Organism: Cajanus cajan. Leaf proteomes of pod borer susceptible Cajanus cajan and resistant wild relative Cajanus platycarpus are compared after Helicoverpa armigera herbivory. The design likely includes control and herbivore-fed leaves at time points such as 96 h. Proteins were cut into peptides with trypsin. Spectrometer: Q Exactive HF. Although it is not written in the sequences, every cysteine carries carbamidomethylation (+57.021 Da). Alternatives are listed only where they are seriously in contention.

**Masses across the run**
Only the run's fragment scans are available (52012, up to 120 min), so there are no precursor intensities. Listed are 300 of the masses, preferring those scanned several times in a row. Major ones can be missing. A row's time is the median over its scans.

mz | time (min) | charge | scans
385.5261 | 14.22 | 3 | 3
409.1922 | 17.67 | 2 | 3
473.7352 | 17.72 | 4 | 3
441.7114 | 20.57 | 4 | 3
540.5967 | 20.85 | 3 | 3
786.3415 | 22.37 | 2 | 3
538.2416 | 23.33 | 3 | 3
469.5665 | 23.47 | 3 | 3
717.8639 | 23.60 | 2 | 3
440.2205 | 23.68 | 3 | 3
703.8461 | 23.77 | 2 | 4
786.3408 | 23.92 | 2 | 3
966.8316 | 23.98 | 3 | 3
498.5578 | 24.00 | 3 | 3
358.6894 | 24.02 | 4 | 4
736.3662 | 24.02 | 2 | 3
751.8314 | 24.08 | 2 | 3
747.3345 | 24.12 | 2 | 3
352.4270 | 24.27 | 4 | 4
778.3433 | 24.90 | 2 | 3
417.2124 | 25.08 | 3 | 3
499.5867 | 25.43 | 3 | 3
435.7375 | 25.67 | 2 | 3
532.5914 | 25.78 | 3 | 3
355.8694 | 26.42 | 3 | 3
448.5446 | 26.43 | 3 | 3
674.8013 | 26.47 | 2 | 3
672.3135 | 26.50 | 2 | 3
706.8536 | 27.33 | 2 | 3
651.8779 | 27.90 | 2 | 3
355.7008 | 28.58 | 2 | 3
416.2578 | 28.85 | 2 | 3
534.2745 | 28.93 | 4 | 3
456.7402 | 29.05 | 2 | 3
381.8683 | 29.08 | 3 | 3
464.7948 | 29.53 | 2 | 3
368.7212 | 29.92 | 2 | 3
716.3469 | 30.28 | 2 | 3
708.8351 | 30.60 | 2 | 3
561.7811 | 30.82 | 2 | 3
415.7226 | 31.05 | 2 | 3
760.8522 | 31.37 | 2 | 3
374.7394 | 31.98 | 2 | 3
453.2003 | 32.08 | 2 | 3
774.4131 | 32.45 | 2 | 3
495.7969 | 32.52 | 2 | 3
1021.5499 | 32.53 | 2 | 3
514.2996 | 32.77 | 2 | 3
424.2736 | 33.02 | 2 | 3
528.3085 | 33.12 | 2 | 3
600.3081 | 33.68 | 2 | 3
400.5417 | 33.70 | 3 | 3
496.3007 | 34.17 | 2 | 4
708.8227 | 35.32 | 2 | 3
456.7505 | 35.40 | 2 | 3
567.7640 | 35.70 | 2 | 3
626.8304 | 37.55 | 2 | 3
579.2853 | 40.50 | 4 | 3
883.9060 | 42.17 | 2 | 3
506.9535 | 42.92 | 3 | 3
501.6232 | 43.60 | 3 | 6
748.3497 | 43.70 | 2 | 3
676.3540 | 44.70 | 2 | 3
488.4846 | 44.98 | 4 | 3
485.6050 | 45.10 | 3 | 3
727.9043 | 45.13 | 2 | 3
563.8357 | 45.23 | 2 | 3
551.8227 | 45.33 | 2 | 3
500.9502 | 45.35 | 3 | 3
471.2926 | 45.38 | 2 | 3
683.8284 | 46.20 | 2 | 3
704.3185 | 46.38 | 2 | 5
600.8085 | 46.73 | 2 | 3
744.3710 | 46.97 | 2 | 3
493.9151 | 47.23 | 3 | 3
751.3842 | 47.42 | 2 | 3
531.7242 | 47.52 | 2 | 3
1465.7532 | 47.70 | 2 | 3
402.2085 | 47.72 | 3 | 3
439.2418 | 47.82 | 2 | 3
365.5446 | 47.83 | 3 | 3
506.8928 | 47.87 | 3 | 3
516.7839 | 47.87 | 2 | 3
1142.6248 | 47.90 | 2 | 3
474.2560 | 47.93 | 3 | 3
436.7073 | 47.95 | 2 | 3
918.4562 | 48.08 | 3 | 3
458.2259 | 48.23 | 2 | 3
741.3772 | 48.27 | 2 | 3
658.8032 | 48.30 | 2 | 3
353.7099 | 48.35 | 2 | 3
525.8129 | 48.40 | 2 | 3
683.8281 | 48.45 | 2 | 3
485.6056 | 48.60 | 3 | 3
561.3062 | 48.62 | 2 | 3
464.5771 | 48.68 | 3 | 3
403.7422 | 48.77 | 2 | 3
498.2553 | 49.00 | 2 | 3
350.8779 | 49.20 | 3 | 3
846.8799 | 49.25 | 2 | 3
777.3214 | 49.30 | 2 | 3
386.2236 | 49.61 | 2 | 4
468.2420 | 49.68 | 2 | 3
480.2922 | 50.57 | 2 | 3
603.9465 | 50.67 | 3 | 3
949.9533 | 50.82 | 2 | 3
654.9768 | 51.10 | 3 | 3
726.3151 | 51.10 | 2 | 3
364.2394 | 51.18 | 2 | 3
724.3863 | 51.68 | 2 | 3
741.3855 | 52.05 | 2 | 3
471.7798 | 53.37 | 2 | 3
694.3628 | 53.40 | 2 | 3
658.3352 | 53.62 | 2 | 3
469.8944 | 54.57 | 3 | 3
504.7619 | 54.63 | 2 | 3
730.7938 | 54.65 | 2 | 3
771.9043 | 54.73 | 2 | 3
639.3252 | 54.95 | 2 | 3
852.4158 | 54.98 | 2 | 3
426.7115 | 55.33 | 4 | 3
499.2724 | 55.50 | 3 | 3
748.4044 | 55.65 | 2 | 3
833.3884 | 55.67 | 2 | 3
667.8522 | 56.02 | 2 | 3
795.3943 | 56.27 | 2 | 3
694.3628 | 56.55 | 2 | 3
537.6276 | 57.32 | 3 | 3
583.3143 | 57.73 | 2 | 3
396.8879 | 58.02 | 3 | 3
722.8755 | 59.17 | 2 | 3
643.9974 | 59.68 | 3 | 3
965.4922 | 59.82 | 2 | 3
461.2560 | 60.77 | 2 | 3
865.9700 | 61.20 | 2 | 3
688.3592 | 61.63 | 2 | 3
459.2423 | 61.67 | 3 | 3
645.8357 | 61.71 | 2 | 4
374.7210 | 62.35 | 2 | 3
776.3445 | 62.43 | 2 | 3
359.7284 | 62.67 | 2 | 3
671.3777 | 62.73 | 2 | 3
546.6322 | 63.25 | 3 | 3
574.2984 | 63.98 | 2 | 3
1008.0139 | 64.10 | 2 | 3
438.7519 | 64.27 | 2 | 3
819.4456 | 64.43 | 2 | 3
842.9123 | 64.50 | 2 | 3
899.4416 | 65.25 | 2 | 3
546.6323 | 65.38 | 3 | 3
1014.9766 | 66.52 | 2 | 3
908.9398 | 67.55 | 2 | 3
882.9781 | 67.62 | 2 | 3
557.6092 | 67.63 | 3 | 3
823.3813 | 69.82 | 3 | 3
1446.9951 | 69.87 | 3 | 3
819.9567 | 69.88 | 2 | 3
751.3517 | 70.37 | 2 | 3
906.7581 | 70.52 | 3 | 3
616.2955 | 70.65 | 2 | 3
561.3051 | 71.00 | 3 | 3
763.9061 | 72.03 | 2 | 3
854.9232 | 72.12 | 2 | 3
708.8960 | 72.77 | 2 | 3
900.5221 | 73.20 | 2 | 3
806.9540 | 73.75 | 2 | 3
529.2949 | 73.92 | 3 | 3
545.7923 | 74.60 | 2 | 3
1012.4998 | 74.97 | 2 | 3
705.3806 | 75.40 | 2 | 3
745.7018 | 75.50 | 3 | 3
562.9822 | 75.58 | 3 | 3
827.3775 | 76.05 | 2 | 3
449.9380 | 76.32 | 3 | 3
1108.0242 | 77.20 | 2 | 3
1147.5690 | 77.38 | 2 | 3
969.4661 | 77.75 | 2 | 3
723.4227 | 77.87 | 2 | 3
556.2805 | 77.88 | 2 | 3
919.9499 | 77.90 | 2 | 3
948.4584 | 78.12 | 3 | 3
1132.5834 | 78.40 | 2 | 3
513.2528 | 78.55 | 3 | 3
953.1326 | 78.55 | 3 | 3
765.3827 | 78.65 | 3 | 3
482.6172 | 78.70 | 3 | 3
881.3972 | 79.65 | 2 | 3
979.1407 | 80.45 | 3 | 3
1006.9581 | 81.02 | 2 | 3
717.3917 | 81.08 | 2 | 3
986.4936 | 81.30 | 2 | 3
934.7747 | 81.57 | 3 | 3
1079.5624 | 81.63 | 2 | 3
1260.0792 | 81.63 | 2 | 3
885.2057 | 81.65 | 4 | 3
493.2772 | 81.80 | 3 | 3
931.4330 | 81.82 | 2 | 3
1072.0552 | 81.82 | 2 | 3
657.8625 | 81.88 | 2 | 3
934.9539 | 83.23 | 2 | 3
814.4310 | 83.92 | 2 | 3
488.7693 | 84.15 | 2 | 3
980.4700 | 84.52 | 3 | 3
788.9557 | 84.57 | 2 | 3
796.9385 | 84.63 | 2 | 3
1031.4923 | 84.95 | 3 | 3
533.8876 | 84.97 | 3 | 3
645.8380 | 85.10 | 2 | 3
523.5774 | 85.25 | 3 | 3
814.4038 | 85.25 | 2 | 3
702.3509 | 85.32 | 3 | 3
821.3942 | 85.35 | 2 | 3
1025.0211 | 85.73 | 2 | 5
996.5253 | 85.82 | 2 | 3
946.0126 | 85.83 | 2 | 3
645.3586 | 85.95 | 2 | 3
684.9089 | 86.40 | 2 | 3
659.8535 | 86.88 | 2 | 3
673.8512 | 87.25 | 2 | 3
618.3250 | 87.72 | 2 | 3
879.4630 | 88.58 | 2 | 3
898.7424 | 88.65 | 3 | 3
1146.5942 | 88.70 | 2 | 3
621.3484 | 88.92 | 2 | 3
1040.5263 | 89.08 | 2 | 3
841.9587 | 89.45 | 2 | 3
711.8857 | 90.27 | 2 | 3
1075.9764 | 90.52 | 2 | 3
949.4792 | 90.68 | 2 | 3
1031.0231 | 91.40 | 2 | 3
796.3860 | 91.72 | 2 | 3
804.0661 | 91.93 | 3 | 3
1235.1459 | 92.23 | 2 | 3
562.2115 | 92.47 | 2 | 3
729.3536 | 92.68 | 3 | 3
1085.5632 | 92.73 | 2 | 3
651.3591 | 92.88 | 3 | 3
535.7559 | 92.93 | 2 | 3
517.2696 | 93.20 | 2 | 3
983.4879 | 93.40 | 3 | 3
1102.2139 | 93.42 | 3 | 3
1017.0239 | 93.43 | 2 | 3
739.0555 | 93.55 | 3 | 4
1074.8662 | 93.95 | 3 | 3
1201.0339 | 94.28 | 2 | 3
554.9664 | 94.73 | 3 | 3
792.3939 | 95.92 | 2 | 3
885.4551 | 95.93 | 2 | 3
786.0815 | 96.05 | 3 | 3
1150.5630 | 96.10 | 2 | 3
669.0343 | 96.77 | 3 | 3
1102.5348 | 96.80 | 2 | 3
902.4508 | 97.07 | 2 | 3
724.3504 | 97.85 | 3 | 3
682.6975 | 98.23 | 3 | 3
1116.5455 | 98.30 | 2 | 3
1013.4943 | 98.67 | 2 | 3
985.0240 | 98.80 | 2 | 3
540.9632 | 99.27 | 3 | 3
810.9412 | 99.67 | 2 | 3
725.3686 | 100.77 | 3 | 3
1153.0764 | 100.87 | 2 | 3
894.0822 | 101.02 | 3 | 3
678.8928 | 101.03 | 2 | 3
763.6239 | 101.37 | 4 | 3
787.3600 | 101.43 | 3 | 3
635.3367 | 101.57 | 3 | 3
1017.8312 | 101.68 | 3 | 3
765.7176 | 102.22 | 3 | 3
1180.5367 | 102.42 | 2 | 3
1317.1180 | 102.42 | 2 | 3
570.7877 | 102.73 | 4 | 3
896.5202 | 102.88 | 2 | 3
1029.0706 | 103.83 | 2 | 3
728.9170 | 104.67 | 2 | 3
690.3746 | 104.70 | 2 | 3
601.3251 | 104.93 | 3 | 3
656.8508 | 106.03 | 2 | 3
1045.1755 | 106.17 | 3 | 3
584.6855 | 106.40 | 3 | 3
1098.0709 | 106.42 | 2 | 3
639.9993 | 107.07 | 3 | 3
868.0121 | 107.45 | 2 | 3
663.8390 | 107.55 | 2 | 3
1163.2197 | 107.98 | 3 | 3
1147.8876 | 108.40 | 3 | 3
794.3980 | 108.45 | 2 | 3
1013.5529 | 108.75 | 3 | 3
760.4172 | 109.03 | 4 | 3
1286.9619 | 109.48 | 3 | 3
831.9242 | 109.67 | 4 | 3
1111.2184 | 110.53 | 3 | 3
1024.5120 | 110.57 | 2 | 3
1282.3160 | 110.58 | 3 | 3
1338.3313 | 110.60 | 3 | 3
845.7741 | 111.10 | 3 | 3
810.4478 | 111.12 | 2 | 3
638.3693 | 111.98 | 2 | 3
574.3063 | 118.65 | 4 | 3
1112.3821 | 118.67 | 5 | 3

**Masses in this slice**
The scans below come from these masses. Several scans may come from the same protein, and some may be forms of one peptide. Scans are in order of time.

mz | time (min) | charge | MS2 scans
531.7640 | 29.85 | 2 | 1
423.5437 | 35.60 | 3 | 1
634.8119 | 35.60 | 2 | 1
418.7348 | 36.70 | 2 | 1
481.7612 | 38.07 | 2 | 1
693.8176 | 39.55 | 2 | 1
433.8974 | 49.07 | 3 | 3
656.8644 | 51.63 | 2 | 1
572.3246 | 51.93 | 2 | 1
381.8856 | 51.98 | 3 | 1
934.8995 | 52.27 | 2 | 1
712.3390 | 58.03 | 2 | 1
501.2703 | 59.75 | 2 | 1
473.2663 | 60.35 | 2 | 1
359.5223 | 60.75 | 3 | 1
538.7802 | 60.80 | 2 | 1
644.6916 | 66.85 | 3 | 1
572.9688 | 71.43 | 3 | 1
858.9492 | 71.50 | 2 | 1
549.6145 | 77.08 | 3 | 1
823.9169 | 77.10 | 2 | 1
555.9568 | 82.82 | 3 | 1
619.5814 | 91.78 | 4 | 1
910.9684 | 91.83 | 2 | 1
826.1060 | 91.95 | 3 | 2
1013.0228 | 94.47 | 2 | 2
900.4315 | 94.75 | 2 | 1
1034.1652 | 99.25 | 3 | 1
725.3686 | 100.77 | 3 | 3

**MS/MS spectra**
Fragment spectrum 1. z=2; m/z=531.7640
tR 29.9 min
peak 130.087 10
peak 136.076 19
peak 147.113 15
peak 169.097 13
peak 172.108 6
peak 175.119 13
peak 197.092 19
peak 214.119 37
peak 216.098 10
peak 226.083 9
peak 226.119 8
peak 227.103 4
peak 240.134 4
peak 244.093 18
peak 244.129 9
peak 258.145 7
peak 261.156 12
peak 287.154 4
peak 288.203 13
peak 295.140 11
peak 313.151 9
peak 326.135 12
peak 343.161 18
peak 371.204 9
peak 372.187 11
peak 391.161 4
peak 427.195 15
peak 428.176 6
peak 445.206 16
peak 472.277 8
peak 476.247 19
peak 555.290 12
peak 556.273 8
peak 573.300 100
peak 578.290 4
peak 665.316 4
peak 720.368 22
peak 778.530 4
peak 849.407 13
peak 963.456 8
Annotated peaks:
  130.087 y1-NH3
  147.113 y1
  197.092 b2-NH3
  214.119 b2
  216.098 SQ internal
  226.083 NE-H2O internal
  244.093 NE internal
  244.129 y2-NH3
  261.156 y2
  287.154 y5^2
  295.140 PSQ-H2O internal
  313.151 PSQ internal
  326.135 b3-NH3
  343.161 b3
  371.204 y3-H2O
  372.187 y3-NH3
  391.161 NEF internal
  427.195 PSQN internal
  476.247 y4
  555.290 y5-H2O
  556.273 y5-NH3
  573.300 y5
  720.368 y6
  849.407 y7
  963.456 y8
What it could be: {"VNEFPSQNK": 0.99}
Source protein: phosphoglycolate phosphatase (KK1_017371, A0A151T708)

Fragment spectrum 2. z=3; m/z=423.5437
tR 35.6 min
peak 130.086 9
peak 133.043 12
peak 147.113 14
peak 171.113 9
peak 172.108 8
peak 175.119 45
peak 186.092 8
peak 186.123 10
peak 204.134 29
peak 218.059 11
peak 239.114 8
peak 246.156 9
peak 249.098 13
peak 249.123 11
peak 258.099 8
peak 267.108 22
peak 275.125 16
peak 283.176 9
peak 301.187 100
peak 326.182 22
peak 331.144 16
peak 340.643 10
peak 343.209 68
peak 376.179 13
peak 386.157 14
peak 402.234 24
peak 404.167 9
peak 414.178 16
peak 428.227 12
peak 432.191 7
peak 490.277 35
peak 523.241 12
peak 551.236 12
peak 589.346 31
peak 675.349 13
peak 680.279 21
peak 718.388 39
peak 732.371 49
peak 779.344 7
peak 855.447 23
Annotated peaks:
  172.108 y3^2
  175.119 y1
  239.114 EH-CO internal
  246.156 y2
  249.098 EH-H2O internal
  249.123 a2
  267.108 EH internal
  275.125 HH internal
  326.182 y3-NH3
  340.643 b5^2
  343.209 y3
  386.157 EHH-H2O internal
  404.167 EHH internal
  414.178 b3
  428.227 y7^2
  490.277 y4
  523.241 a4
  551.236 b4
  589.346 y5
  680.279 b5
  718.388 y6
  779.344 b6
  855.447 y7
What it could be: {"FEHHEVFPAR": 0.99}
Source protein: diaminopimelate epimerase (KK1_010037, A0A151TUP8)

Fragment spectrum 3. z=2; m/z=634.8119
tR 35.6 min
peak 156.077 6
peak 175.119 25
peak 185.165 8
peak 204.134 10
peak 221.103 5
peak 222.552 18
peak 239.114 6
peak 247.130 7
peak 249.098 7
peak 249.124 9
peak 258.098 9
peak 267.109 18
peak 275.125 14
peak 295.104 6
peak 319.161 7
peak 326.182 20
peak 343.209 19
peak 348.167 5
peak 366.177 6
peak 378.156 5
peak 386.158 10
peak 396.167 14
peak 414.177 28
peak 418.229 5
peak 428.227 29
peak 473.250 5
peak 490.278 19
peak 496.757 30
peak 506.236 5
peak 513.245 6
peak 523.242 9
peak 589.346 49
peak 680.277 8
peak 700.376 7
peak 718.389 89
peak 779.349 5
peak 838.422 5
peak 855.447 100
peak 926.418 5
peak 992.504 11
The same neutral mass as scan 2, in a different charge state and at about the same time. Recurring here: that scan's b6, y1, y3, y4, y5, y6, y7 and y7^2.
Annotated peaks:
  175.119 y1
  239.114 EH-CO internal
  247.130 HH-CO internal
  249.098 EH-H2O internal
  249.124 a2
  267.109 EH internal
  275.125 HH internal
  326.182 y3-NH3
  343.209 y3
  348.167 HEV-H2O internal
  366.177 HEV internal
  396.167 b3-H2O
  414.177 b3
  428.227 y7^2
  473.250 y4-NH3
  490.278 y4
  496.757 y8^2
  513.245 HEVF internal
  589.346 y5
  680.277 b5
  700.376 y6-H2O
  718.389 y6
  779.349 b6
  838.422 y7-NH3
  855.447 y7
  926.418 b7
  992.504 y8
What it could be: {"FEHHEVFPAR": 0.99}
Source protein: diaminopimelate epimerase (KK1_010037, A0A151TUP8)

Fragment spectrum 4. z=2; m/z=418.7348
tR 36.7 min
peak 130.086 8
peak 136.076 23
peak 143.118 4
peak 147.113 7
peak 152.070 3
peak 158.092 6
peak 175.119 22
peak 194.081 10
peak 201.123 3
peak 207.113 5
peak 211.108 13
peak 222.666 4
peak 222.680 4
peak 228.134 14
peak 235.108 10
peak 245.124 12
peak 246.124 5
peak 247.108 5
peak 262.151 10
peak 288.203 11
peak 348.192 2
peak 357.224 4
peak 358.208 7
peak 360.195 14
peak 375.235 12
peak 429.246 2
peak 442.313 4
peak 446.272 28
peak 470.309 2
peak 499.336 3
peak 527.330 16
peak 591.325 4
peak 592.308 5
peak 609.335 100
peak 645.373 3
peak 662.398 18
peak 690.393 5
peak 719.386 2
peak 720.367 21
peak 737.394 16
Annotated peaks:
  136.076 Y immonium
  158.092 y1-NH3
  175.119 y1
  201.123 LS internal
  207.113 YA-CO internal
  211.108 b2-NH3
  228.134 b2
  235.108 YA internal
  245.124 y2-NH3
  262.151 y2
  348.192 YAL internal
  357.224 y3-H2O
  358.208 y3-NH3
  360.195 y6-H2O^2
  375.235 y3
  429.246 y4-NH3
  446.272 y4
  591.325 y5-H2O
  592.308 y5-NH3
  609.335 y5
  719.386 y6-H2O
  720.367 y6-NH3
  737.394 y6
What it could be: {"VQYALSR": 0.99}
Source protein: 40S ribosomal protein S9-2 (KK1_001736, A0A151RZH1)

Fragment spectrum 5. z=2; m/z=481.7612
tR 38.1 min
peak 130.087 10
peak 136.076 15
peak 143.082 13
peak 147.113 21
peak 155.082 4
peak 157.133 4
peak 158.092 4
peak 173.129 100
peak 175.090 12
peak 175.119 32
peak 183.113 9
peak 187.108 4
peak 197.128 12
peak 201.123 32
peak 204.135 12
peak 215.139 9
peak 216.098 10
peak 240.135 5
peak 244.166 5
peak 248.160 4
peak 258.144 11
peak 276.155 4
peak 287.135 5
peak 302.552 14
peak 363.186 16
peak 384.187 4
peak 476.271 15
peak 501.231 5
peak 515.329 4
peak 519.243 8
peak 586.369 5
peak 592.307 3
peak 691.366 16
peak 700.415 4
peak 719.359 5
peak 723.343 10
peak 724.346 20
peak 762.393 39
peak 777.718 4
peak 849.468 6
Annotated peaks:
  130.087 y1-NH3
  147.113 y1
  173.129 a2
  183.113 b2-H2O
  201.123 b2
  216.098 SQ internal
  244.166 a3
  258.144 y2-H2O
  276.155 y2
  287.135 ASQ internal
  363.186 y3
  476.271 y4
  691.366 y6
  762.393 y7
What it could be: {"SLASQISEK": 0.95}
Source protein: GDT1 family protein (KK1_008301, A0A151TQ04)

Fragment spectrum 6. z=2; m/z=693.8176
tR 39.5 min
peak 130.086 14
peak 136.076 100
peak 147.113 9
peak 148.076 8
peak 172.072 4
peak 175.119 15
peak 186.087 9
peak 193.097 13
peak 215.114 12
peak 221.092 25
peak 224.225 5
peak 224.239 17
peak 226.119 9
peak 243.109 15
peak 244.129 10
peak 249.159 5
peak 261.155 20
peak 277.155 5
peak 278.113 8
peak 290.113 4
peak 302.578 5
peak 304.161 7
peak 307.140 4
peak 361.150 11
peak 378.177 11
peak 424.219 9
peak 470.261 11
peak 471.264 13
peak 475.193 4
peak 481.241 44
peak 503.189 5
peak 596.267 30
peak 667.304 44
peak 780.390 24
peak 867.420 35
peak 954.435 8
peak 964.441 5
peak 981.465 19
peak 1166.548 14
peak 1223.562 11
Annotated peaks:
  130.086 y1-NH3
  136.076 Y immonium
  147.113 y1
  172.072 GGG internal
  186.087 AN internal
  193.097 a2
  221.092 b2
  243.109 GAN internal
  244.129 y2-NH3
  261.155 y2
  278.113 b3
  424.219 y3
  481.241 y4
  503.189 b6-NH3
  596.267 y5
  667.304 y6
  780.390 y7
  867.420 y8
  964.441 y9-NH3
  981.465 y9
  1166.548 y12
  1223.562 y13
What it could be: {"YGGGANSLADGYNK": 0.99}
Source protein: Aquaporin PIP2-2 (KK1_007385, A0A151U611)

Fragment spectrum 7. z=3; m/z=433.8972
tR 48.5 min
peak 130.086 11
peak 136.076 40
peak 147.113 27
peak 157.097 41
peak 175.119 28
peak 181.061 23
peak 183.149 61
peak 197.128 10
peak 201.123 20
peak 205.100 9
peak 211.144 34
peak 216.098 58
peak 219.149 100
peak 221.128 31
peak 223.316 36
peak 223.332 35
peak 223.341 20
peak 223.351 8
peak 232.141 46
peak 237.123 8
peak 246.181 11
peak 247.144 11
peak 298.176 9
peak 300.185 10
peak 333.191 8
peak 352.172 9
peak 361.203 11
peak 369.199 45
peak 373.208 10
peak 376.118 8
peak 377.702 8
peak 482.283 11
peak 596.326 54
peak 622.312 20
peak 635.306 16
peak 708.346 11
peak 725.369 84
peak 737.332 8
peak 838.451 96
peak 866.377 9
Annotated peaks:
  175.119 y1
  216.098 SQ internal
  219.149 a2
  232.141 y2
  247.144 b2
  352.172 y3-NH3
  369.199 y3
  482.283 y4
  596.326 y5
  708.346 y6-NH3
  725.369 y6
  838.451 y7
What it could be: {"FVSQLENLHGR": 0.99}
Source protein: diaminopimelate epimerase (KK1_010037, A0A151TUP8)

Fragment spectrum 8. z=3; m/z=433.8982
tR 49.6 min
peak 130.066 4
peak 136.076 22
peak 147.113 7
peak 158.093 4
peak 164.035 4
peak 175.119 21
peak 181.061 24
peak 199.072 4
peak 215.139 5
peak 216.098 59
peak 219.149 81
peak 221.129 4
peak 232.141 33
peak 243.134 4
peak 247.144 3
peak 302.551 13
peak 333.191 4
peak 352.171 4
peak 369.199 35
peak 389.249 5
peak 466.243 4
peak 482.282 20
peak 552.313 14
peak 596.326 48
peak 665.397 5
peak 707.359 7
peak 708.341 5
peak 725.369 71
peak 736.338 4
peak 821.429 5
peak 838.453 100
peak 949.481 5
The same precursor as scan 7. Recurring here: that scan's b2, y1, y2, y3, y4, y5, y6 and y7.
Annotated peaks:
  158.093 y1-NH3
  175.119 y1
  215.139 LE-CO internal
  216.098 SQ internal
  219.149 a2
  232.141 y2
  243.134 LE internal
  247.144 b2
  352.171 y3-NH3
  369.199 y3
  482.282 y4
  596.326 y5
  707.359 y6-H2O
  708.341 y6-NH3
  725.369 y6
  821.429 y7-NH3
  838.453 y7
  949.481 y8-NH3
What it could be: {"FVSQLENLHGR": 0.99}
Source protein: diaminopimelate epimerase (KK1_010037, A0A151TUP8)

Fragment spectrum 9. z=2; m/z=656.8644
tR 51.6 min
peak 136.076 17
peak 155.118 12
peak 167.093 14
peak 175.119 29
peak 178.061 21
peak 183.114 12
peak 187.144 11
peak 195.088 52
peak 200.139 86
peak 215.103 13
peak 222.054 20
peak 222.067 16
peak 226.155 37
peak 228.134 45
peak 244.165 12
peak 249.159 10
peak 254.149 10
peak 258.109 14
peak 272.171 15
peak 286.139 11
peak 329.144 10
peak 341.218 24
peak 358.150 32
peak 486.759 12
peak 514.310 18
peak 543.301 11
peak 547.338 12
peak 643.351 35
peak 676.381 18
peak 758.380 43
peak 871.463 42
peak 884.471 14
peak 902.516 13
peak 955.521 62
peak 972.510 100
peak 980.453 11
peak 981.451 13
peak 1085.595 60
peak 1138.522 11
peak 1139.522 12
Annotated peaks:
  175.119 y1
  200.139 a2
  228.134 b2
  272.171 y2
  341.218 b3
  486.759 y8^2
  514.310 y4
  543.301 y9^2
  643.351 y5
  758.380 y6
  871.463 y7
  972.510 y8
  1085.595 y9
What it could be: {"NLLTLDEKNPR": 0.99}
Source protein: 40S ribosomal protein S9-2 (KK1_001736, A0A151RZH1)

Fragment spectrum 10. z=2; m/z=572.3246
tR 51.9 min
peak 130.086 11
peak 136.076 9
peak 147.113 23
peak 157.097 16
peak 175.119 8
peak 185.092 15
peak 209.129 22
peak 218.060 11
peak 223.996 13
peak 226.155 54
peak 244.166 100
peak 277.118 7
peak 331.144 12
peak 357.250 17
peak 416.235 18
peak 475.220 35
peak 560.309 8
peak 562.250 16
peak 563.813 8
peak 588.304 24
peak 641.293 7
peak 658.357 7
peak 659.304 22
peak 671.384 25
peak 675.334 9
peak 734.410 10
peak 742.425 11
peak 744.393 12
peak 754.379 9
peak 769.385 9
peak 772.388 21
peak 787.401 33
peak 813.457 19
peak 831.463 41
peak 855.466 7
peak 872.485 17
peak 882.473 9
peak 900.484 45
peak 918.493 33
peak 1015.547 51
Annotated peaks:
  130.086 y1-NH3
  147.113 y1
  157.097 PS-CO internal
  185.092 PS internal
  209.129 b2-NH3
  226.155 b2
  244.166 y2
  277.118 FE internal
  357.250 y3
  416.235 y7^2
  475.220 PTFE internal
  563.813 precursor-NH3^2
  588.304 PTFEL internal
  658.357 b6
  659.304 PSPTFE internal
  734.410 y6
  769.385 b7-H2O
  787.401 b7
  813.457 y7-H2O
  831.463 y7
  872.485 a8
  882.473 b8-H2O
  900.484 b8
  918.493 y8
  1015.547 y9
What it could be: {"KPSPTFELPK": 0.99}
Source protein: NAD(P)H-quinone oxidoreductase subunit H, chloroplastic (ndhH, A0A1D8DAX8)

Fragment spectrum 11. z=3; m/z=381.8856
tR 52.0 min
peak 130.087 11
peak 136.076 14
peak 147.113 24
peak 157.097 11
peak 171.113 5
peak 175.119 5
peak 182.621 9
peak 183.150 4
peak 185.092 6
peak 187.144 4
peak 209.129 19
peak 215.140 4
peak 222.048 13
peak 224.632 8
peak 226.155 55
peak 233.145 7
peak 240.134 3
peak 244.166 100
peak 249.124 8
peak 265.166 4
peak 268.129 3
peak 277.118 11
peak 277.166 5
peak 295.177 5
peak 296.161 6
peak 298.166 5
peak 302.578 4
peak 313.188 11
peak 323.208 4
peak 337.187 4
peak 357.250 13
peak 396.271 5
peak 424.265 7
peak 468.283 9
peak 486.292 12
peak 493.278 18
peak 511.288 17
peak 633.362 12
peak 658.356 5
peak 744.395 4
Same neutral mass as scan 10, at another charge and at about the same time. Recurring here: that scan's b2, b6, y1, y2 and y3.
Annotated peaks:
  130.087 y1-NH3
  147.113 y1
  157.097 b3^2
  185.092 PS internal
  209.129 b2-NH3
  226.155 b2
  244.166 y2
  249.124 TF internal
  277.118 FE internal
  295.177 b3-H2O
  296.161 b3-NH3
  313.188 b3
  357.250 y3
  468.283 y4-H2O
  486.292 y4
  493.278 b5-H2O
  511.288 b5
  633.362 y5
  658.356 b6
What it could be: {"KPSPTFELPK": 0.99}
Source protein: NAD(P)H-quinone oxidoreductase subunit H, chloroplastic (ndhH, A0A1D8DAX8)

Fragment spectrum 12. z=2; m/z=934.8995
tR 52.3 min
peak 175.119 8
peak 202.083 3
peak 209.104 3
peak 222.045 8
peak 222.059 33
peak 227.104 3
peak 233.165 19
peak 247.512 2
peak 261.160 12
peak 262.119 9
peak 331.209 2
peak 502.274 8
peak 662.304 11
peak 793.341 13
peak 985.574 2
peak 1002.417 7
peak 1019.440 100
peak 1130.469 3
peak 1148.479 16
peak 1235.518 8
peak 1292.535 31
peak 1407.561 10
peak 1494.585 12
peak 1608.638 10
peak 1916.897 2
Annotated peaks:
  175.119 y1
  202.083 NS internal
  227.104 EP internal
  233.165 a2
  261.160 b2
  262.119 FN internal
  331.209 y3
  502.274 y5
  662.304 y6
  793.341 y7
  1002.417 y9-NH3
  1019.440 y9
  1130.469 y10-H2O
  1148.479 y10
  1235.518 y11
  1292.535 y12
  1407.561 y13
  1494.585 y14
  1608.638 y15
What it could be: {"IFNSDGSEPEMCGNGVR": 0.99}
Source protein: diaminopimelate epimerase (KK1_010037, A0A151TUP8)

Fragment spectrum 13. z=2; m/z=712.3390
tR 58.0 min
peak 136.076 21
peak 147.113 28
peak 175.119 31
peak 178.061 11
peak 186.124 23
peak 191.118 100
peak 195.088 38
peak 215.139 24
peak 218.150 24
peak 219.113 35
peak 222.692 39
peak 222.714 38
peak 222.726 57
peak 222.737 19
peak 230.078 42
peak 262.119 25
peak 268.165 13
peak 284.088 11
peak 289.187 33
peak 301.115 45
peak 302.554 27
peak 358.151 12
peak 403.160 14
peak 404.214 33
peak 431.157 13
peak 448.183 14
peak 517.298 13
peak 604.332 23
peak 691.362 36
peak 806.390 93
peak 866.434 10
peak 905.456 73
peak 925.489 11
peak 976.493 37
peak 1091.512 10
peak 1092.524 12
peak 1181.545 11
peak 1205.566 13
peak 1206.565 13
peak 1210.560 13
Annotated peaks:
  147.113 y1
  191.118 a2
  218.150 y2
  219.113 b2
  230.078 ND internal
  262.119 FN internal
  289.187 y3
  301.115 NDA internal
  404.214 y4
  431.157 b4-NH3
  448.183 b4
  517.298 y5
  604.332 y6
  691.362 y7
  806.390 y8
  905.456 y9
  976.493 y10
  1205.566 y12
  1206.565 y12 13C
What it could be: {"AFNDAVDSSLDAAK": 0.99}
Source protein: Uncharacterized protein (KK1_046593, A0A151QQV0)

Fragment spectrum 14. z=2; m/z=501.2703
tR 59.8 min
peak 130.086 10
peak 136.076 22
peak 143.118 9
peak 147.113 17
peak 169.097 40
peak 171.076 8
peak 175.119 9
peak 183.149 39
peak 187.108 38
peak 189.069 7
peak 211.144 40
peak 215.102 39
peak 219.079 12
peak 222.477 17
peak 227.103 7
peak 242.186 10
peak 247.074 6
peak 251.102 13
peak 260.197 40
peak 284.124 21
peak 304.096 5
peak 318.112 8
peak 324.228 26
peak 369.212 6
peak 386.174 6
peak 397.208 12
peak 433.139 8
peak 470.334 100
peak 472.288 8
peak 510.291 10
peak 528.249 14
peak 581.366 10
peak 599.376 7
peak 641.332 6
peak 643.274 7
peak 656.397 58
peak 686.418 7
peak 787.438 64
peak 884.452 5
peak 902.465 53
Annotated peaks:
  130.086 y1-NH3
  147.113 y1
  183.149 PI-CO internal
  187.108 a2
  189.069 MG internal
  211.144 PI internal
  215.102 b2
  219.079 DM-CO internal
  227.103 EP internal
  242.186 y2-H2O
  247.074 DM internal
  260.197 y2
  284.124 GEP internal
  304.096 DMG internal
  318.112 MGE internal
  324.228 PIL internal
  397.208 GEPI internal
  433.139 DMGE internal
  470.334 y4
  581.366 y5-H2O
  599.376 y5
  656.397 y6
  787.438 y7
  884.452 y8-H2O
  902.465 y8
What it could be: {"VDMGEPILK": 0.99}
Source protein: diaminopimelate epimerase (KK1_010037, A0A151TUP8)

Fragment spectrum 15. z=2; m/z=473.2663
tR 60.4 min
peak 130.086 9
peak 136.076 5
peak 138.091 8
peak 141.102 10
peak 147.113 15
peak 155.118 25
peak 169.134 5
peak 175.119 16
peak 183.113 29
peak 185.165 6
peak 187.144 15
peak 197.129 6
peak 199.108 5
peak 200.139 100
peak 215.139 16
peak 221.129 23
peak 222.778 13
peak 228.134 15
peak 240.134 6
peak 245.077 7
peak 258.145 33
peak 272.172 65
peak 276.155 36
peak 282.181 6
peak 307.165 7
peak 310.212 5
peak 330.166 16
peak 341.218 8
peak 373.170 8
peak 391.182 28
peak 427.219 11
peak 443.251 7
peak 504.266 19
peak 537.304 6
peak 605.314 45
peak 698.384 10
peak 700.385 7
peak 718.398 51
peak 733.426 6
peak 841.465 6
Compared with scan 9, the neutral mass is about 367.20 Da lighter. Shared peaks include scan 9's b2 and b3. Moved by the same mass: that scan's y4 to 147.113 (y1 here), y5 to 276.155 (y2 here), y6 to 391.182 (y3 here), y7 to 504.266 (y4 here), y8 to 605.314 (y5 here).
Annotated peaks:
  130.086 y1-NH3
  147.113 y1
  187.144 LT-CO internal
  197.129 LT-H2O internal
  200.139 a2
  215.139 LT internal
  228.134 b2
  245.077 DE internal
  258.145 y2-H2O
  276.155 y2
  330.166 TLD internal
  341.218 b3
  373.170 y3-H2O
  391.182 y3
  443.251 LTLD internal
  504.266 y4
  605.314 y5
  700.385 y6-H2O
  718.398 y6
What it could be: {"NLLTLDEK": 0.99}
Source protein: 40S ribosomal protein S9-2 (KK1_001736, A0A151RZH1)

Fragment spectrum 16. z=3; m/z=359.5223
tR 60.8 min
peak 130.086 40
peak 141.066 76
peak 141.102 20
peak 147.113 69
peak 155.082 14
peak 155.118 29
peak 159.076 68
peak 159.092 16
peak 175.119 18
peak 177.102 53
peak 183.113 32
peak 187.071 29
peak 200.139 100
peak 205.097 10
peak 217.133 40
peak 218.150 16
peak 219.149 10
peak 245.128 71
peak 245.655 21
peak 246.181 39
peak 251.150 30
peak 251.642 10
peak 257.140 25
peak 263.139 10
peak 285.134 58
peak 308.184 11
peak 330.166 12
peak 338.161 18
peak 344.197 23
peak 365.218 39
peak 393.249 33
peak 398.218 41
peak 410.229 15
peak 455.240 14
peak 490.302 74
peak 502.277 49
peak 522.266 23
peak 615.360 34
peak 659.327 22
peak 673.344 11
Annotated peaks:
  130.086 y1-NH3
  147.113 y1
  159.076 a2
  183.113 y3^2
  187.071 b2
  200.139 y2-H2O
  218.150 y2
  251.642 y4^2
  308.184 y5^2
  365.218 y3
  398.218 FLH internal
  410.229 y7^2
  455.240 GFLH internal
  502.277 y4
  615.360 y5
What it could be: {"GEAGFLHFAK": 0.99}
Source protein: diaminopimelate epimerase (KK1_010037, A0A151TUP8)

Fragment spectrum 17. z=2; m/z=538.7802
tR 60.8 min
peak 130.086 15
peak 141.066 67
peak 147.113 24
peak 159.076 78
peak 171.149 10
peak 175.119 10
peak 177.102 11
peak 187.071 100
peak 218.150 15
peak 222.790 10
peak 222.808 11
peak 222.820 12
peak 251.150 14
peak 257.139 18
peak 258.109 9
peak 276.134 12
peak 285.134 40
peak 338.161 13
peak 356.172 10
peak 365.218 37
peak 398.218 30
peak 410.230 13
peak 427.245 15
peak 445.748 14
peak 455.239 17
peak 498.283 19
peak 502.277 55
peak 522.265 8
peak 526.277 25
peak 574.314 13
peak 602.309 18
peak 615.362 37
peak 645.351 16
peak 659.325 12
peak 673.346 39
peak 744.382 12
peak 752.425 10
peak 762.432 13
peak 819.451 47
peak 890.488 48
Same neutral mass as scan 16, in a different charge state and at about the same time. The peaks in common include that scan's b2, y1, y2, y3, y4, y5 and y7^2.
Annotated peaks:
  130.086 y1-NH3
  147.113 y1
  159.076 a2
  187.071 b2
  218.150 y2
  251.150 LH internal
  257.139 HF-CO internal
  258.109 b3
  276.134 AGF internal
  285.134 HF internal
  356.172 HFA internal
  365.218 y3
  398.218 FLH internal
  410.230 y7^2
  445.748 y8^2
  455.239 GFLH internal
  502.277 y4
  615.362 y5
  762.432 y6
  819.451 y7
  890.488 y8
What it could be: {"GEAGFLHFAK": 0.99}
Source protein: diaminopimelate epimerase (KK1_010037, A0A151TUP8)

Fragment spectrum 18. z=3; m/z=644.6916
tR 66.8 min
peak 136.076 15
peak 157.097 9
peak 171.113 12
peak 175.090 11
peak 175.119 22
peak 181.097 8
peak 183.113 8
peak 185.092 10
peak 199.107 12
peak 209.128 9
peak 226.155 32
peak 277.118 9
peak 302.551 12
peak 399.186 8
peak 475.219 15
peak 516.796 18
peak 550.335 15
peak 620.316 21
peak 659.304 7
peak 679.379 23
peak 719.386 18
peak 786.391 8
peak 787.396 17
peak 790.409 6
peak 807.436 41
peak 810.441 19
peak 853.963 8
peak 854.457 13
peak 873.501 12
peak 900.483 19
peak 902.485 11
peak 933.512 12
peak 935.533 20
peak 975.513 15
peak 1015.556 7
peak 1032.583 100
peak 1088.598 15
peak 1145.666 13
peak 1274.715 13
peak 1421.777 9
Relative to scan 11, this peptide measures about 788.42 Da heavier. The peaks in common include that scan's b2 and b3^2. Shifted by that mass: scan 11's y1 to 935.533 (y7 here), y2 to 1032.583 (y8 here), y3 to 1145.666 (y9 here), y4 to 1274.715 (y10 here), y5 to 1421.777 (y11 here).
Annotated peaks:
  136.076 Y immonium
  157.097 b3^2
  171.113 PT-CO internal
  175.119 y1
  181.097 PT-H2O internal
  185.092 PS internal
  199.107 PT internal
  209.128 b2-NH3
  226.155 b2
  277.118 FE internal
  475.219 PTFE internal
  516.796 y8^2
  550.335 y4
  659.304 PSPTFE internal
  679.379 y5
  787.396 b7
  790.409 y6-NH3
  807.436 y6
  810.441 y13^2
  853.963 y14^2
  854.457 y14^2 13C
  900.483 b8
  902.485 y15^2
  935.533 y7
  1015.556 y8-NH3
  1032.583 y8
  1145.666 y9
  1274.715 y10
  1421.777 y11
What it could be: {"KPSPTFELPKQELYVR": 0.99}
Source protein: NAD(P)H-quinone oxidoreductase subunit H, chloroplastic (ndhH, A0A1D8DAX8)

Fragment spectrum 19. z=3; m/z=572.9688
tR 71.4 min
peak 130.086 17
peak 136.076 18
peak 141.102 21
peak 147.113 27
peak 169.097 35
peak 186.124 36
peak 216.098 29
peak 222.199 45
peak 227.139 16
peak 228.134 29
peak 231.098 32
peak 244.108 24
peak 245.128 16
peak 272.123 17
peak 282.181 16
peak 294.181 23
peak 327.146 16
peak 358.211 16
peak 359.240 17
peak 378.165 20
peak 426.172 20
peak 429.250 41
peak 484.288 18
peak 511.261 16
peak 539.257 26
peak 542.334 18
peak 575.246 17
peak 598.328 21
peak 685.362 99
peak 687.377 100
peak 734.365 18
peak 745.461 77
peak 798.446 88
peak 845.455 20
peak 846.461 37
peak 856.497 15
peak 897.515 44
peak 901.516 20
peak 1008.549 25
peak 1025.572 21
Annotated peaks:
  130.086 y1-NH3
  147.113 y1
  216.098 b2
  378.165 TEF internal
  426.172 SNSH internal
  484.288 y4
  575.246 b5-H2O
  598.328 y5
  685.362 y6
  798.446 y7
  897.515 y8
  1008.549 y9-NH3
  1025.572 y9
What it could be: {"TNTEFVQVLSNSHLK": 0.99}
Source protein: diaminopimelate epimerase (KK1_010037, A0A151TUP8)

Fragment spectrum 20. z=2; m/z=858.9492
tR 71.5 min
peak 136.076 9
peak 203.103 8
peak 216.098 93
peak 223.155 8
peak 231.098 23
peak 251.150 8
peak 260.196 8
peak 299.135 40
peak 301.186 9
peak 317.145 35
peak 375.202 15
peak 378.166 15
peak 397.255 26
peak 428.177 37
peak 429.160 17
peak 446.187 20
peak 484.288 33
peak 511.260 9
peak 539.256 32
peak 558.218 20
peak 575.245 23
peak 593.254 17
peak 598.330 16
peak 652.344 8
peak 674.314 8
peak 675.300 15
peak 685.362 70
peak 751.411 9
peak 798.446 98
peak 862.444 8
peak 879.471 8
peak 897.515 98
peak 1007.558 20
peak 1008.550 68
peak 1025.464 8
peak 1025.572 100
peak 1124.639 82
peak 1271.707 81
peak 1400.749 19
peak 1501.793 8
The same neutral mass as scan 19, in a different charge state and at about the same time. Recurring here: that scan's b2, y4, y5, y6, y7, y8 and y9.
Annotated peaks:
  203.103 TE-CO internal
  216.098 b2
  223.155 HL-CO internal
  231.098 TE internal
  251.150 HL internal
  260.196 y2
  299.135 b3-H2O
  317.145 b3
  375.202 FVQ internal
  378.166 TEF internal
  397.255 y3
  428.177 b4-H2O
  429.160 b4-NH3
  446.187 b4
  484.288 y4
  575.245 b5-H2O
  593.254 b5
  598.330 y5
  674.314 b6-H2O
  675.300 b6-NH3
  685.362 y6
  798.446 y7
  897.515 y8
  1007.558 y9-H2O
  1008.550 y9-NH3
  1025.572 y9
  1124.639 y10
  1271.707 y11
  1400.749 y12
  1501.793 y13
What it could be: {"TNTEFVQVLSNSHLK": 0.99}
Source protein: diaminopimelate epimerase (KK1_010037, A0A151TUP8)

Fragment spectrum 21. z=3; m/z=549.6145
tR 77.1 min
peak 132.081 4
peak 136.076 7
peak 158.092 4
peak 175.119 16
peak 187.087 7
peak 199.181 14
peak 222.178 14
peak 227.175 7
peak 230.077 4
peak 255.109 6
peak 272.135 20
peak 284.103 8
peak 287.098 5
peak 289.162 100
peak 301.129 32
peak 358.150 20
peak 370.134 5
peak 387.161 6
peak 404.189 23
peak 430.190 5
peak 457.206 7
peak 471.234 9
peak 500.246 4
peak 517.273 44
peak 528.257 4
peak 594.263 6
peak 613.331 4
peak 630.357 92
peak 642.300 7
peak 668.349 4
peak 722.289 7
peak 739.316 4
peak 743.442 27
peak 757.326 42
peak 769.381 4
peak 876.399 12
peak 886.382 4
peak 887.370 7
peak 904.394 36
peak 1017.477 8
Annotated peaks:
  136.076 Y immonium
  158.092 y1-NH3
  175.119 y1
  199.181 IL-CO internal
  227.175 IL internal
  230.077 ND internal
  272.135 y2-NH3
  287.098 GND internal
  289.162 y2
  301.129 b2
  358.150 b3
  387.161 y3-NH3
  404.189 y3
  471.234 b4
  500.246 y4-NH3
  517.273 y4
  528.257 b5
  613.331 y5-NH3
  630.357 y5
  642.300 b6
  739.316 b7-H2O
  743.442 y6
  757.326 b7
  876.399 a8
  886.382 b8-H2O
  887.370 b8-NH3
  904.394 b8
  1017.477 b9
What it could be: {"YHGIGNDFILIDNR": 0.99}
Source protein: diaminopimelate epimerase (KK1_010037, A0A151TUP8)

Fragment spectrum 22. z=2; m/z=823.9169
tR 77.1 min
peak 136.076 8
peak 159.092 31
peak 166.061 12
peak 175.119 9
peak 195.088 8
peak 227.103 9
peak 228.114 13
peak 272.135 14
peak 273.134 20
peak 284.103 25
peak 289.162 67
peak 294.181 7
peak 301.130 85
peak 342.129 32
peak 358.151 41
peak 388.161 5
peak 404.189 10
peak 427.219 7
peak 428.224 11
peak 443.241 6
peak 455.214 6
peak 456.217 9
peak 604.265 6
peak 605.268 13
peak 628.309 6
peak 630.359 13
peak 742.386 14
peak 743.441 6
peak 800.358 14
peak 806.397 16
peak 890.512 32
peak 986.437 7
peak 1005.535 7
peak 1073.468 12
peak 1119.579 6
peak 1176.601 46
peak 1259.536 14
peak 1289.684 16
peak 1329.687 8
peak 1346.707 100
Same neutral mass as scan 21, at another charge and at about the same time. Recurring here: scan 21's b2, b3, y1, y2, y3, y5 and y6.
Annotated peaks:
  136.076 Y immonium
  175.119 y1
  195.088 HG internal
  272.135 y2-NH3
  273.134 a2
  289.162 y2
  301.130 b2
  358.151 b3
  404.189 y3
  630.359 y5
  742.386 y13^2
  743.441 y6
  890.512 y7
  1005.535 y8
  1119.579 y9
  1176.601 y10
  1289.684 y11
  1329.687 y12-NH3
  1346.707 y12
What it could be: {"YHGIGNDFILIDNR": 0.99}
Source protein: diaminopimelate epimerase (KK1_010037, A0A151TUP8)
Probable second peptide in the scan: NSWGESWGDNGYFK [z=2] - y2 294.181, b3 388.161, y5 628.309, y7 800.358, y8 986.437, y9 1073.468, y11 1259.536

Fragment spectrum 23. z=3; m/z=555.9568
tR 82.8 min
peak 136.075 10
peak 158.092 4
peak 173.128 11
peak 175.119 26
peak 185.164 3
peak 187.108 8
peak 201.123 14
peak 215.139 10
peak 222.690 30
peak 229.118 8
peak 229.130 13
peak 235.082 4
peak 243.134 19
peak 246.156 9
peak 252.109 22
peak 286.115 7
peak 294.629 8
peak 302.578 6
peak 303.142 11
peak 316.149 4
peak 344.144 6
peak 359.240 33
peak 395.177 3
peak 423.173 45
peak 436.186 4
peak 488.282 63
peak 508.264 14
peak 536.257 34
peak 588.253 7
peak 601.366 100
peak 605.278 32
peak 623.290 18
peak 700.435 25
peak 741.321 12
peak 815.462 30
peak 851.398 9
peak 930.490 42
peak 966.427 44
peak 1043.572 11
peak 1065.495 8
Annotated peaks:
  158.092 y1-NH3
  173.128 IS-CO internal
  175.119 y1
  201.123 IS internal
  215.139 IE-CO internal
  229.118 LD internal
  229.130 y2-NH3
  235.082 b2-NH3
  243.134 IE internal
  246.156 y2
  252.109 b2
  286.115 NGN internal
  303.142 b6-H2O^2
  316.149 SLD internal
  344.144 LDD internal
  359.240 y3
  395.177 a4
  423.173 b4
  488.282 y4
  508.264 a5
  536.257 b5
  601.366 y5
  605.278 b6-H2O
  623.290 b6
  700.435 y6
  815.462 y7
  851.398 b8
  930.490 y8
  966.427 b9
  1043.572 y9
  1065.495 b10
What it could be: {"HNGNISLDDVIEIAR": 0.99}
Source protein: 60S ribosomal protein L12-1 (KK1_022160, A0A151TND5)

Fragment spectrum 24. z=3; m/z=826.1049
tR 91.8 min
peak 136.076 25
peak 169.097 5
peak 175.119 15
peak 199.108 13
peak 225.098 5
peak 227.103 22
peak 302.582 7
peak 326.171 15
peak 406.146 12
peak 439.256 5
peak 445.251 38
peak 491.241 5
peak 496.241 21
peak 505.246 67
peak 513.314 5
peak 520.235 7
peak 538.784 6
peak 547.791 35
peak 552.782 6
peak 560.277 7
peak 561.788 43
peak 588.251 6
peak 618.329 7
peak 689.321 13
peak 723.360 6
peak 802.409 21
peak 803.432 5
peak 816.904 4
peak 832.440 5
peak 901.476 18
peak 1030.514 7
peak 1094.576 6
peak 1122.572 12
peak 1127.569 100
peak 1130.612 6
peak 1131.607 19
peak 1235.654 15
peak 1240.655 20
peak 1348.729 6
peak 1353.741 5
Annotated peaks:
  175.119 y1
  199.108 PE-CO internal
  225.098 b2
  227.103 PE internal
  326.171 PEV internal
  439.256 IPEV internal
  445.251 y4
  496.241 b10-H2O^2
  505.246 b10^2
  552.782 b11-H2O^2
  560.277 y5
  561.788 b11^2
  618.329 b12^2
  689.321 y6
  723.360 b6
  802.409 y7
  901.476 y8
  1030.514 y9
  1094.576 a11
  1122.572 b11
  1127.569 y10
  1235.654 b12
  1240.655 y11
  1348.729 b13
  1353.741 y12
What it could be: {"HSFTIHTGAGLIIPEVLEDGNVR isolated at M+1": 0.99}
Source protein: diaminopimelate epimerase (KK1_010037, A0A151TUP8)

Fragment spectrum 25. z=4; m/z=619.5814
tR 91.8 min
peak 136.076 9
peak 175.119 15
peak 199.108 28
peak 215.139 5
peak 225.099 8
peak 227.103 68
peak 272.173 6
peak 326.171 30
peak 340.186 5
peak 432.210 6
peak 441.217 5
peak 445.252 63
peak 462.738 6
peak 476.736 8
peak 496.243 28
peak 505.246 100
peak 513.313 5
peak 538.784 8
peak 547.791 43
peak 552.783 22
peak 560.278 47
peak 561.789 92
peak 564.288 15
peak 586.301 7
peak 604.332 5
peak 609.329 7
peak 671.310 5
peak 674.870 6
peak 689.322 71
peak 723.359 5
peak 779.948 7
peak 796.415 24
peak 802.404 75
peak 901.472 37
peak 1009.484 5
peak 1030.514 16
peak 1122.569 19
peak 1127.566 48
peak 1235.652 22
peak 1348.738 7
Annotated peaks:
  175.119 y1
  199.108 PE-CO internal
  215.139 TI internal
  225.099 b2
  227.103 PE internal
  326.171 PEV internal
  340.186 IPE internal
  432.210 b8-H2O^2
  441.217 b8^2
  445.252 y4
  476.736 b9^2
  496.243 b10-H2O^2
  505.246 b10^2
  552.783 b11-H2O^2
  560.278 y5
  561.789 b11^2
  564.288 y10^2
  586.301 b5
  609.329 b12-H2O^2
  671.310 y6-H2O
  674.870 b13^2
  689.322 y6
  723.359 b6
  802.404 y7
  901.472 y8
  1009.484 b10
  1030.514 y9
  1122.569 b11
  1127.566 y10
  1235.652 b12
  1348.738 b13
What it could be: {"HSFTIHTGAGLIIPEVLEDGNVR": 0.99}
Source protein: diaminopimelate epimerase (KK1_010037, A0A151TUP8)

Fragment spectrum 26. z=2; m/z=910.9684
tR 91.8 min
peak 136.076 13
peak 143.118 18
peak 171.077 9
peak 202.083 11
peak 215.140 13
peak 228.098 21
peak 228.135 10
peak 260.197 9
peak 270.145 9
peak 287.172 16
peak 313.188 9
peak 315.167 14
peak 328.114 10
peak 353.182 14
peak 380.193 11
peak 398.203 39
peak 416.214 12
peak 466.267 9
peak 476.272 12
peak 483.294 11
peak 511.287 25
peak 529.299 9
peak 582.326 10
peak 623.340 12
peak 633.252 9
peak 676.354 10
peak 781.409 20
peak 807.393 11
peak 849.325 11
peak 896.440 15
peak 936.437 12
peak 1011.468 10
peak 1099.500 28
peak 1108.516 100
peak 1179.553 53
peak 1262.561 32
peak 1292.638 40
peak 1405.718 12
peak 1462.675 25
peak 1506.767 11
Annotated peaks:
  202.083 b3
  215.140 IT internal
  228.135 GGI internal
  260.197 y2
  287.172 a4
  315.167 b4
  328.114 PDD internal
  398.203 b5-H2O
  416.214 b5
  476.272 y4
  511.287 b6-H2O
  529.299 b6
  623.340 y5
  633.252 PDDSAF internal
  781.409 y7
  896.440 y8
  1011.468 y9
  1108.516 y10
  1179.553 y11
  1292.638 y12
  1405.718 y13
  1506.767 y14
What it could be: {"SGGITILAPDDSAFSELK": 0.99}
Source protein: Fasciclin-like arabinogalactan protein 12 (KK1_022127, A0A151TN76)

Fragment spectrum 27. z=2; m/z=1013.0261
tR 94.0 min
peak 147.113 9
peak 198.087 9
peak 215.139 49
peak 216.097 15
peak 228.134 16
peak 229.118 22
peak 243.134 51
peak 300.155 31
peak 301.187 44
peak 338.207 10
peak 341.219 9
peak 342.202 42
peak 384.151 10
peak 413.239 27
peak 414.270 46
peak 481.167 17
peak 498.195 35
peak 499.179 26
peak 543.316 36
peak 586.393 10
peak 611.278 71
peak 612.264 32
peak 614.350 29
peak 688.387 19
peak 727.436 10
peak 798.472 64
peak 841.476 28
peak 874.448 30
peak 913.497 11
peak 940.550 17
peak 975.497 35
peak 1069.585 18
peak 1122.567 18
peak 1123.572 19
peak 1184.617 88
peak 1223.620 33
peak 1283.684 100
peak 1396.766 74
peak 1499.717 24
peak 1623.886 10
Annotated peaks:
  147.113 y1
  198.087 SQ-H2O internal
  215.139 EI-CO internal
  216.097 SQ internal
  228.134 NL internal
  229.118 EV internal
  243.134 EI internal
  300.155 EIG internal
  301.187 y3
  341.219 NLL internal
  384.151 b4-H2O
  414.270 y4
  498.195 b5-H2O
  499.179 b5-NH3
  543.316 y5
  611.278 b6-H2O
  612.264 b6-NH3
  614.350 y6
  727.436 y7
  841.476 y8
  940.550 y9
  1069.585 y10
  1184.617 y11
  1283.684 y12
  1396.766 y13
  1623.886 y15
What it could be: {"EGSQNLLVDEVNLAEIGPK": 0.99}
Source protein: diaminopimelate epimerase (KK1_010037, A0A151TUP8)

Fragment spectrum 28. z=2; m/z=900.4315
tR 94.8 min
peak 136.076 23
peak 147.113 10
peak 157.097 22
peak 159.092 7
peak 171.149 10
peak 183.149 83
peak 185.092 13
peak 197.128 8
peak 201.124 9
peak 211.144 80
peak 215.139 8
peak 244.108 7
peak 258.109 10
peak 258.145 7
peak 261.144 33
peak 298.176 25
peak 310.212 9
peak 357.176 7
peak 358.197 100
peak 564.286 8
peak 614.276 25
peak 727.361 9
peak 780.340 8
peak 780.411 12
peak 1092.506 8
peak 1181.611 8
Annotated peaks:
  201.124 a2
  261.144 y2
  310.212 VPL internal
  357.176 b3
  358.197 y3
  614.276 b5
  727.361 b6
What it could be: {"DLQQEITDGDVEVPLE": 0.90}
Source protein: 60S ribosomal protein L12-1 (KK1_022160, A0A151TND5)

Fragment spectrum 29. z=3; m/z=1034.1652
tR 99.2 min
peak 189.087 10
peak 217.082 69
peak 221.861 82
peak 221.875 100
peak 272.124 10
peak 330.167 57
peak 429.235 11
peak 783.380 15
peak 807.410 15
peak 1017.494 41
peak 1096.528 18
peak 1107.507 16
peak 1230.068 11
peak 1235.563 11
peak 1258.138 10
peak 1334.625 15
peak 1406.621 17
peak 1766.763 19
Annotated peaks:
  189.087 a2
  217.082 b2
  272.124 VDG internal
  330.167 b3
  429.235 b4
  783.380 y6
  1017.494 y8
  1406.621 y12
  1766.763 y15
What it could be: {"SELVVDGVIWHVTCVSMGNPHCITFSR": 0.90}
Source protein: diaminopimelate epimerase (KK1_010037, A0A151TUP8)

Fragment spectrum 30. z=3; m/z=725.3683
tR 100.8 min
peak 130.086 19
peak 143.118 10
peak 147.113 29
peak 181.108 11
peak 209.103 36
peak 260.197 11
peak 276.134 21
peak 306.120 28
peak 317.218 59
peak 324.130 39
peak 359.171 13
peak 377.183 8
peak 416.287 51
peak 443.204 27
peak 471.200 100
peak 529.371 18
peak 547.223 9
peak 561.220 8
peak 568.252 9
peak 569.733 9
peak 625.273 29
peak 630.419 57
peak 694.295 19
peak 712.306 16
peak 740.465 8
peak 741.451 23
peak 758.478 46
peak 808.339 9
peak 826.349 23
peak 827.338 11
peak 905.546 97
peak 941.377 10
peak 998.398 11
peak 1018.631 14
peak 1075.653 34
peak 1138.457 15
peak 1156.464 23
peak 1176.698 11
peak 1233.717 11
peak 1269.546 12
Annotated peaks: none made
What it could be: no peptide assigned

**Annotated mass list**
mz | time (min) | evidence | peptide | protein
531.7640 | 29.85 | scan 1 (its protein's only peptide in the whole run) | VNEFPSQNK | phosphoglycolate phosphatase (A0A151T708) (rests on one peptide)
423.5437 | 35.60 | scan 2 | FEHHEVFPAR | diaminopimelate epimerase (A0A151TUP8)
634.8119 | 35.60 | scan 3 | FEHHEVFPAR | diaminopimelate epimerase (A0A151TUP8)
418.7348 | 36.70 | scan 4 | VQYALSR | 40S ribosomal protein S9-2 (A0A151RZH1)
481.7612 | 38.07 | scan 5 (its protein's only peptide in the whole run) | SLASQISEK | GDT1 family protein (A0A151TQ04) (rests on one peptide)
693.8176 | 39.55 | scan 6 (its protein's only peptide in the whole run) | YGGGANSLADGYNK | Aquaporin PIP2-2 (A0A151U611) (rests on one peptide)
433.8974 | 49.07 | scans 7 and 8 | FVSQLENLHGR | diaminopimelate epimerase (A0A151TUP8)
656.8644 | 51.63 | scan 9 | NLLTLDEKNPR | 40S ribosomal protein S9-2 (A0A151RZH1)
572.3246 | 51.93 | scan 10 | KPSPTFELPK | ndhH
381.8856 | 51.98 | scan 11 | KPSPTFELPK | ndhH
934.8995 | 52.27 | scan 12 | IFNSDGSEPEMCGNGVR | diaminopimelate epimerase (A0A151TUP8)
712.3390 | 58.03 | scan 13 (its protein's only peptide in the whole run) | AFNDAVDSSLDAAK | Uncharacterized protein (A0A151QQV0) (rests on one peptide)
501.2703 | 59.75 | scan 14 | VDMGEPILK | diaminopimelate epimerase (A0A151TUP8)
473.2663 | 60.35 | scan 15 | NLLTLDEK | 40S ribosomal protein S9-2 (A0A151RZH1)
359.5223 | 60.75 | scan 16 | GEAGFLHFAK | diaminopimelate epimerase (A0A151TUP8)
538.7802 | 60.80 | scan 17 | GEAGFLHFAK | diaminopimelate epimerase (A0A151TUP8)
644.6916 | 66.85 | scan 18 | KPSPTFELPKQELYVR | ndhH
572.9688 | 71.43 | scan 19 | TNTEFVQVLSNSHLK | diaminopimelate epimerase (A0A151TUP8)
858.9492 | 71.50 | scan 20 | TNTEFVQVLSNSHLK | diaminopimelate epimerase (A0A151TUP8)
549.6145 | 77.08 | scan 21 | YHGIGNDFILIDNR | diaminopimelate epimerase (A0A151TUP8)
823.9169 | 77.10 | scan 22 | YHGIGNDFILIDNR | diaminopimelate epimerase (A0A151TUP8)
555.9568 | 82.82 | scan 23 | HNGNISLDDVIEIAR | 60S ribosomal protein L12-1 (A0A151TND5)
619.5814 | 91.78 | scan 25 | HSFTIHTGAGLIIPEVLEDGNVR | diaminopimelate epimerase (A0A151TUP8)
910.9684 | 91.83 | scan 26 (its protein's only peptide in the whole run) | SGGITILAPDDSAFSELK | Fasciclin-like arabinogalactan protein 12 (A0A151TN76) (rests on one peptide)
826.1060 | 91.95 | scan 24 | HSFTIHTGAGLIIPEVLEDGNVR isolated at M+1 | diaminopimelate epimerase (A0A151TUP8)
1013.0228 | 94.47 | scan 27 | EGSQNLLVDEVNLAEIGPK | diaminopimelate epimerase (A0A151TUP8)
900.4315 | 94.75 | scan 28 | DLQQEITDGDVEVPLE | 60S ribosomal protein L12-1 (A0A151TND5)
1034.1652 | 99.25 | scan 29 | SELVVDGVIWHVTCVSMGNPHCITFSR | diaminopimelate epimerase (A0A151TUP8)
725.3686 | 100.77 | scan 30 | not assigned | -

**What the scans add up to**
- Scans 2, 3, 7, 8, 12, 14, 16, 17, 19, 20, 21, 22, 24, 25, 27 and 29: 10 peptides of diaminopimelate epimerase (KK1_010037, A0A151TUP8). These scans cover residues 71-94, 137-153, 158-200 and 219-289 of its 360 residues.
- Scans 4, 9 and 15: 3 peptides of 40S ribosomal protein S9-2 (KK1_001736, A0A151RZH1). These scans cover residues 47-53 and 60-70 of its 197 residues.
- Scans 10, 11 and 18: 2 peptides of NAD(P)H-quinone oxidoreductase subunit H, chloroplastic (ndhH, A0A1D8DAX8). These scans cover residues 314-329 of its 393 residues.
- Scans 23 and 28: 2 peptides of 60S ribosomal protein L12-1 (KK1_022160, A0A151TND5). These scans cover residues 45-59 and 95-110 of its 110 residues.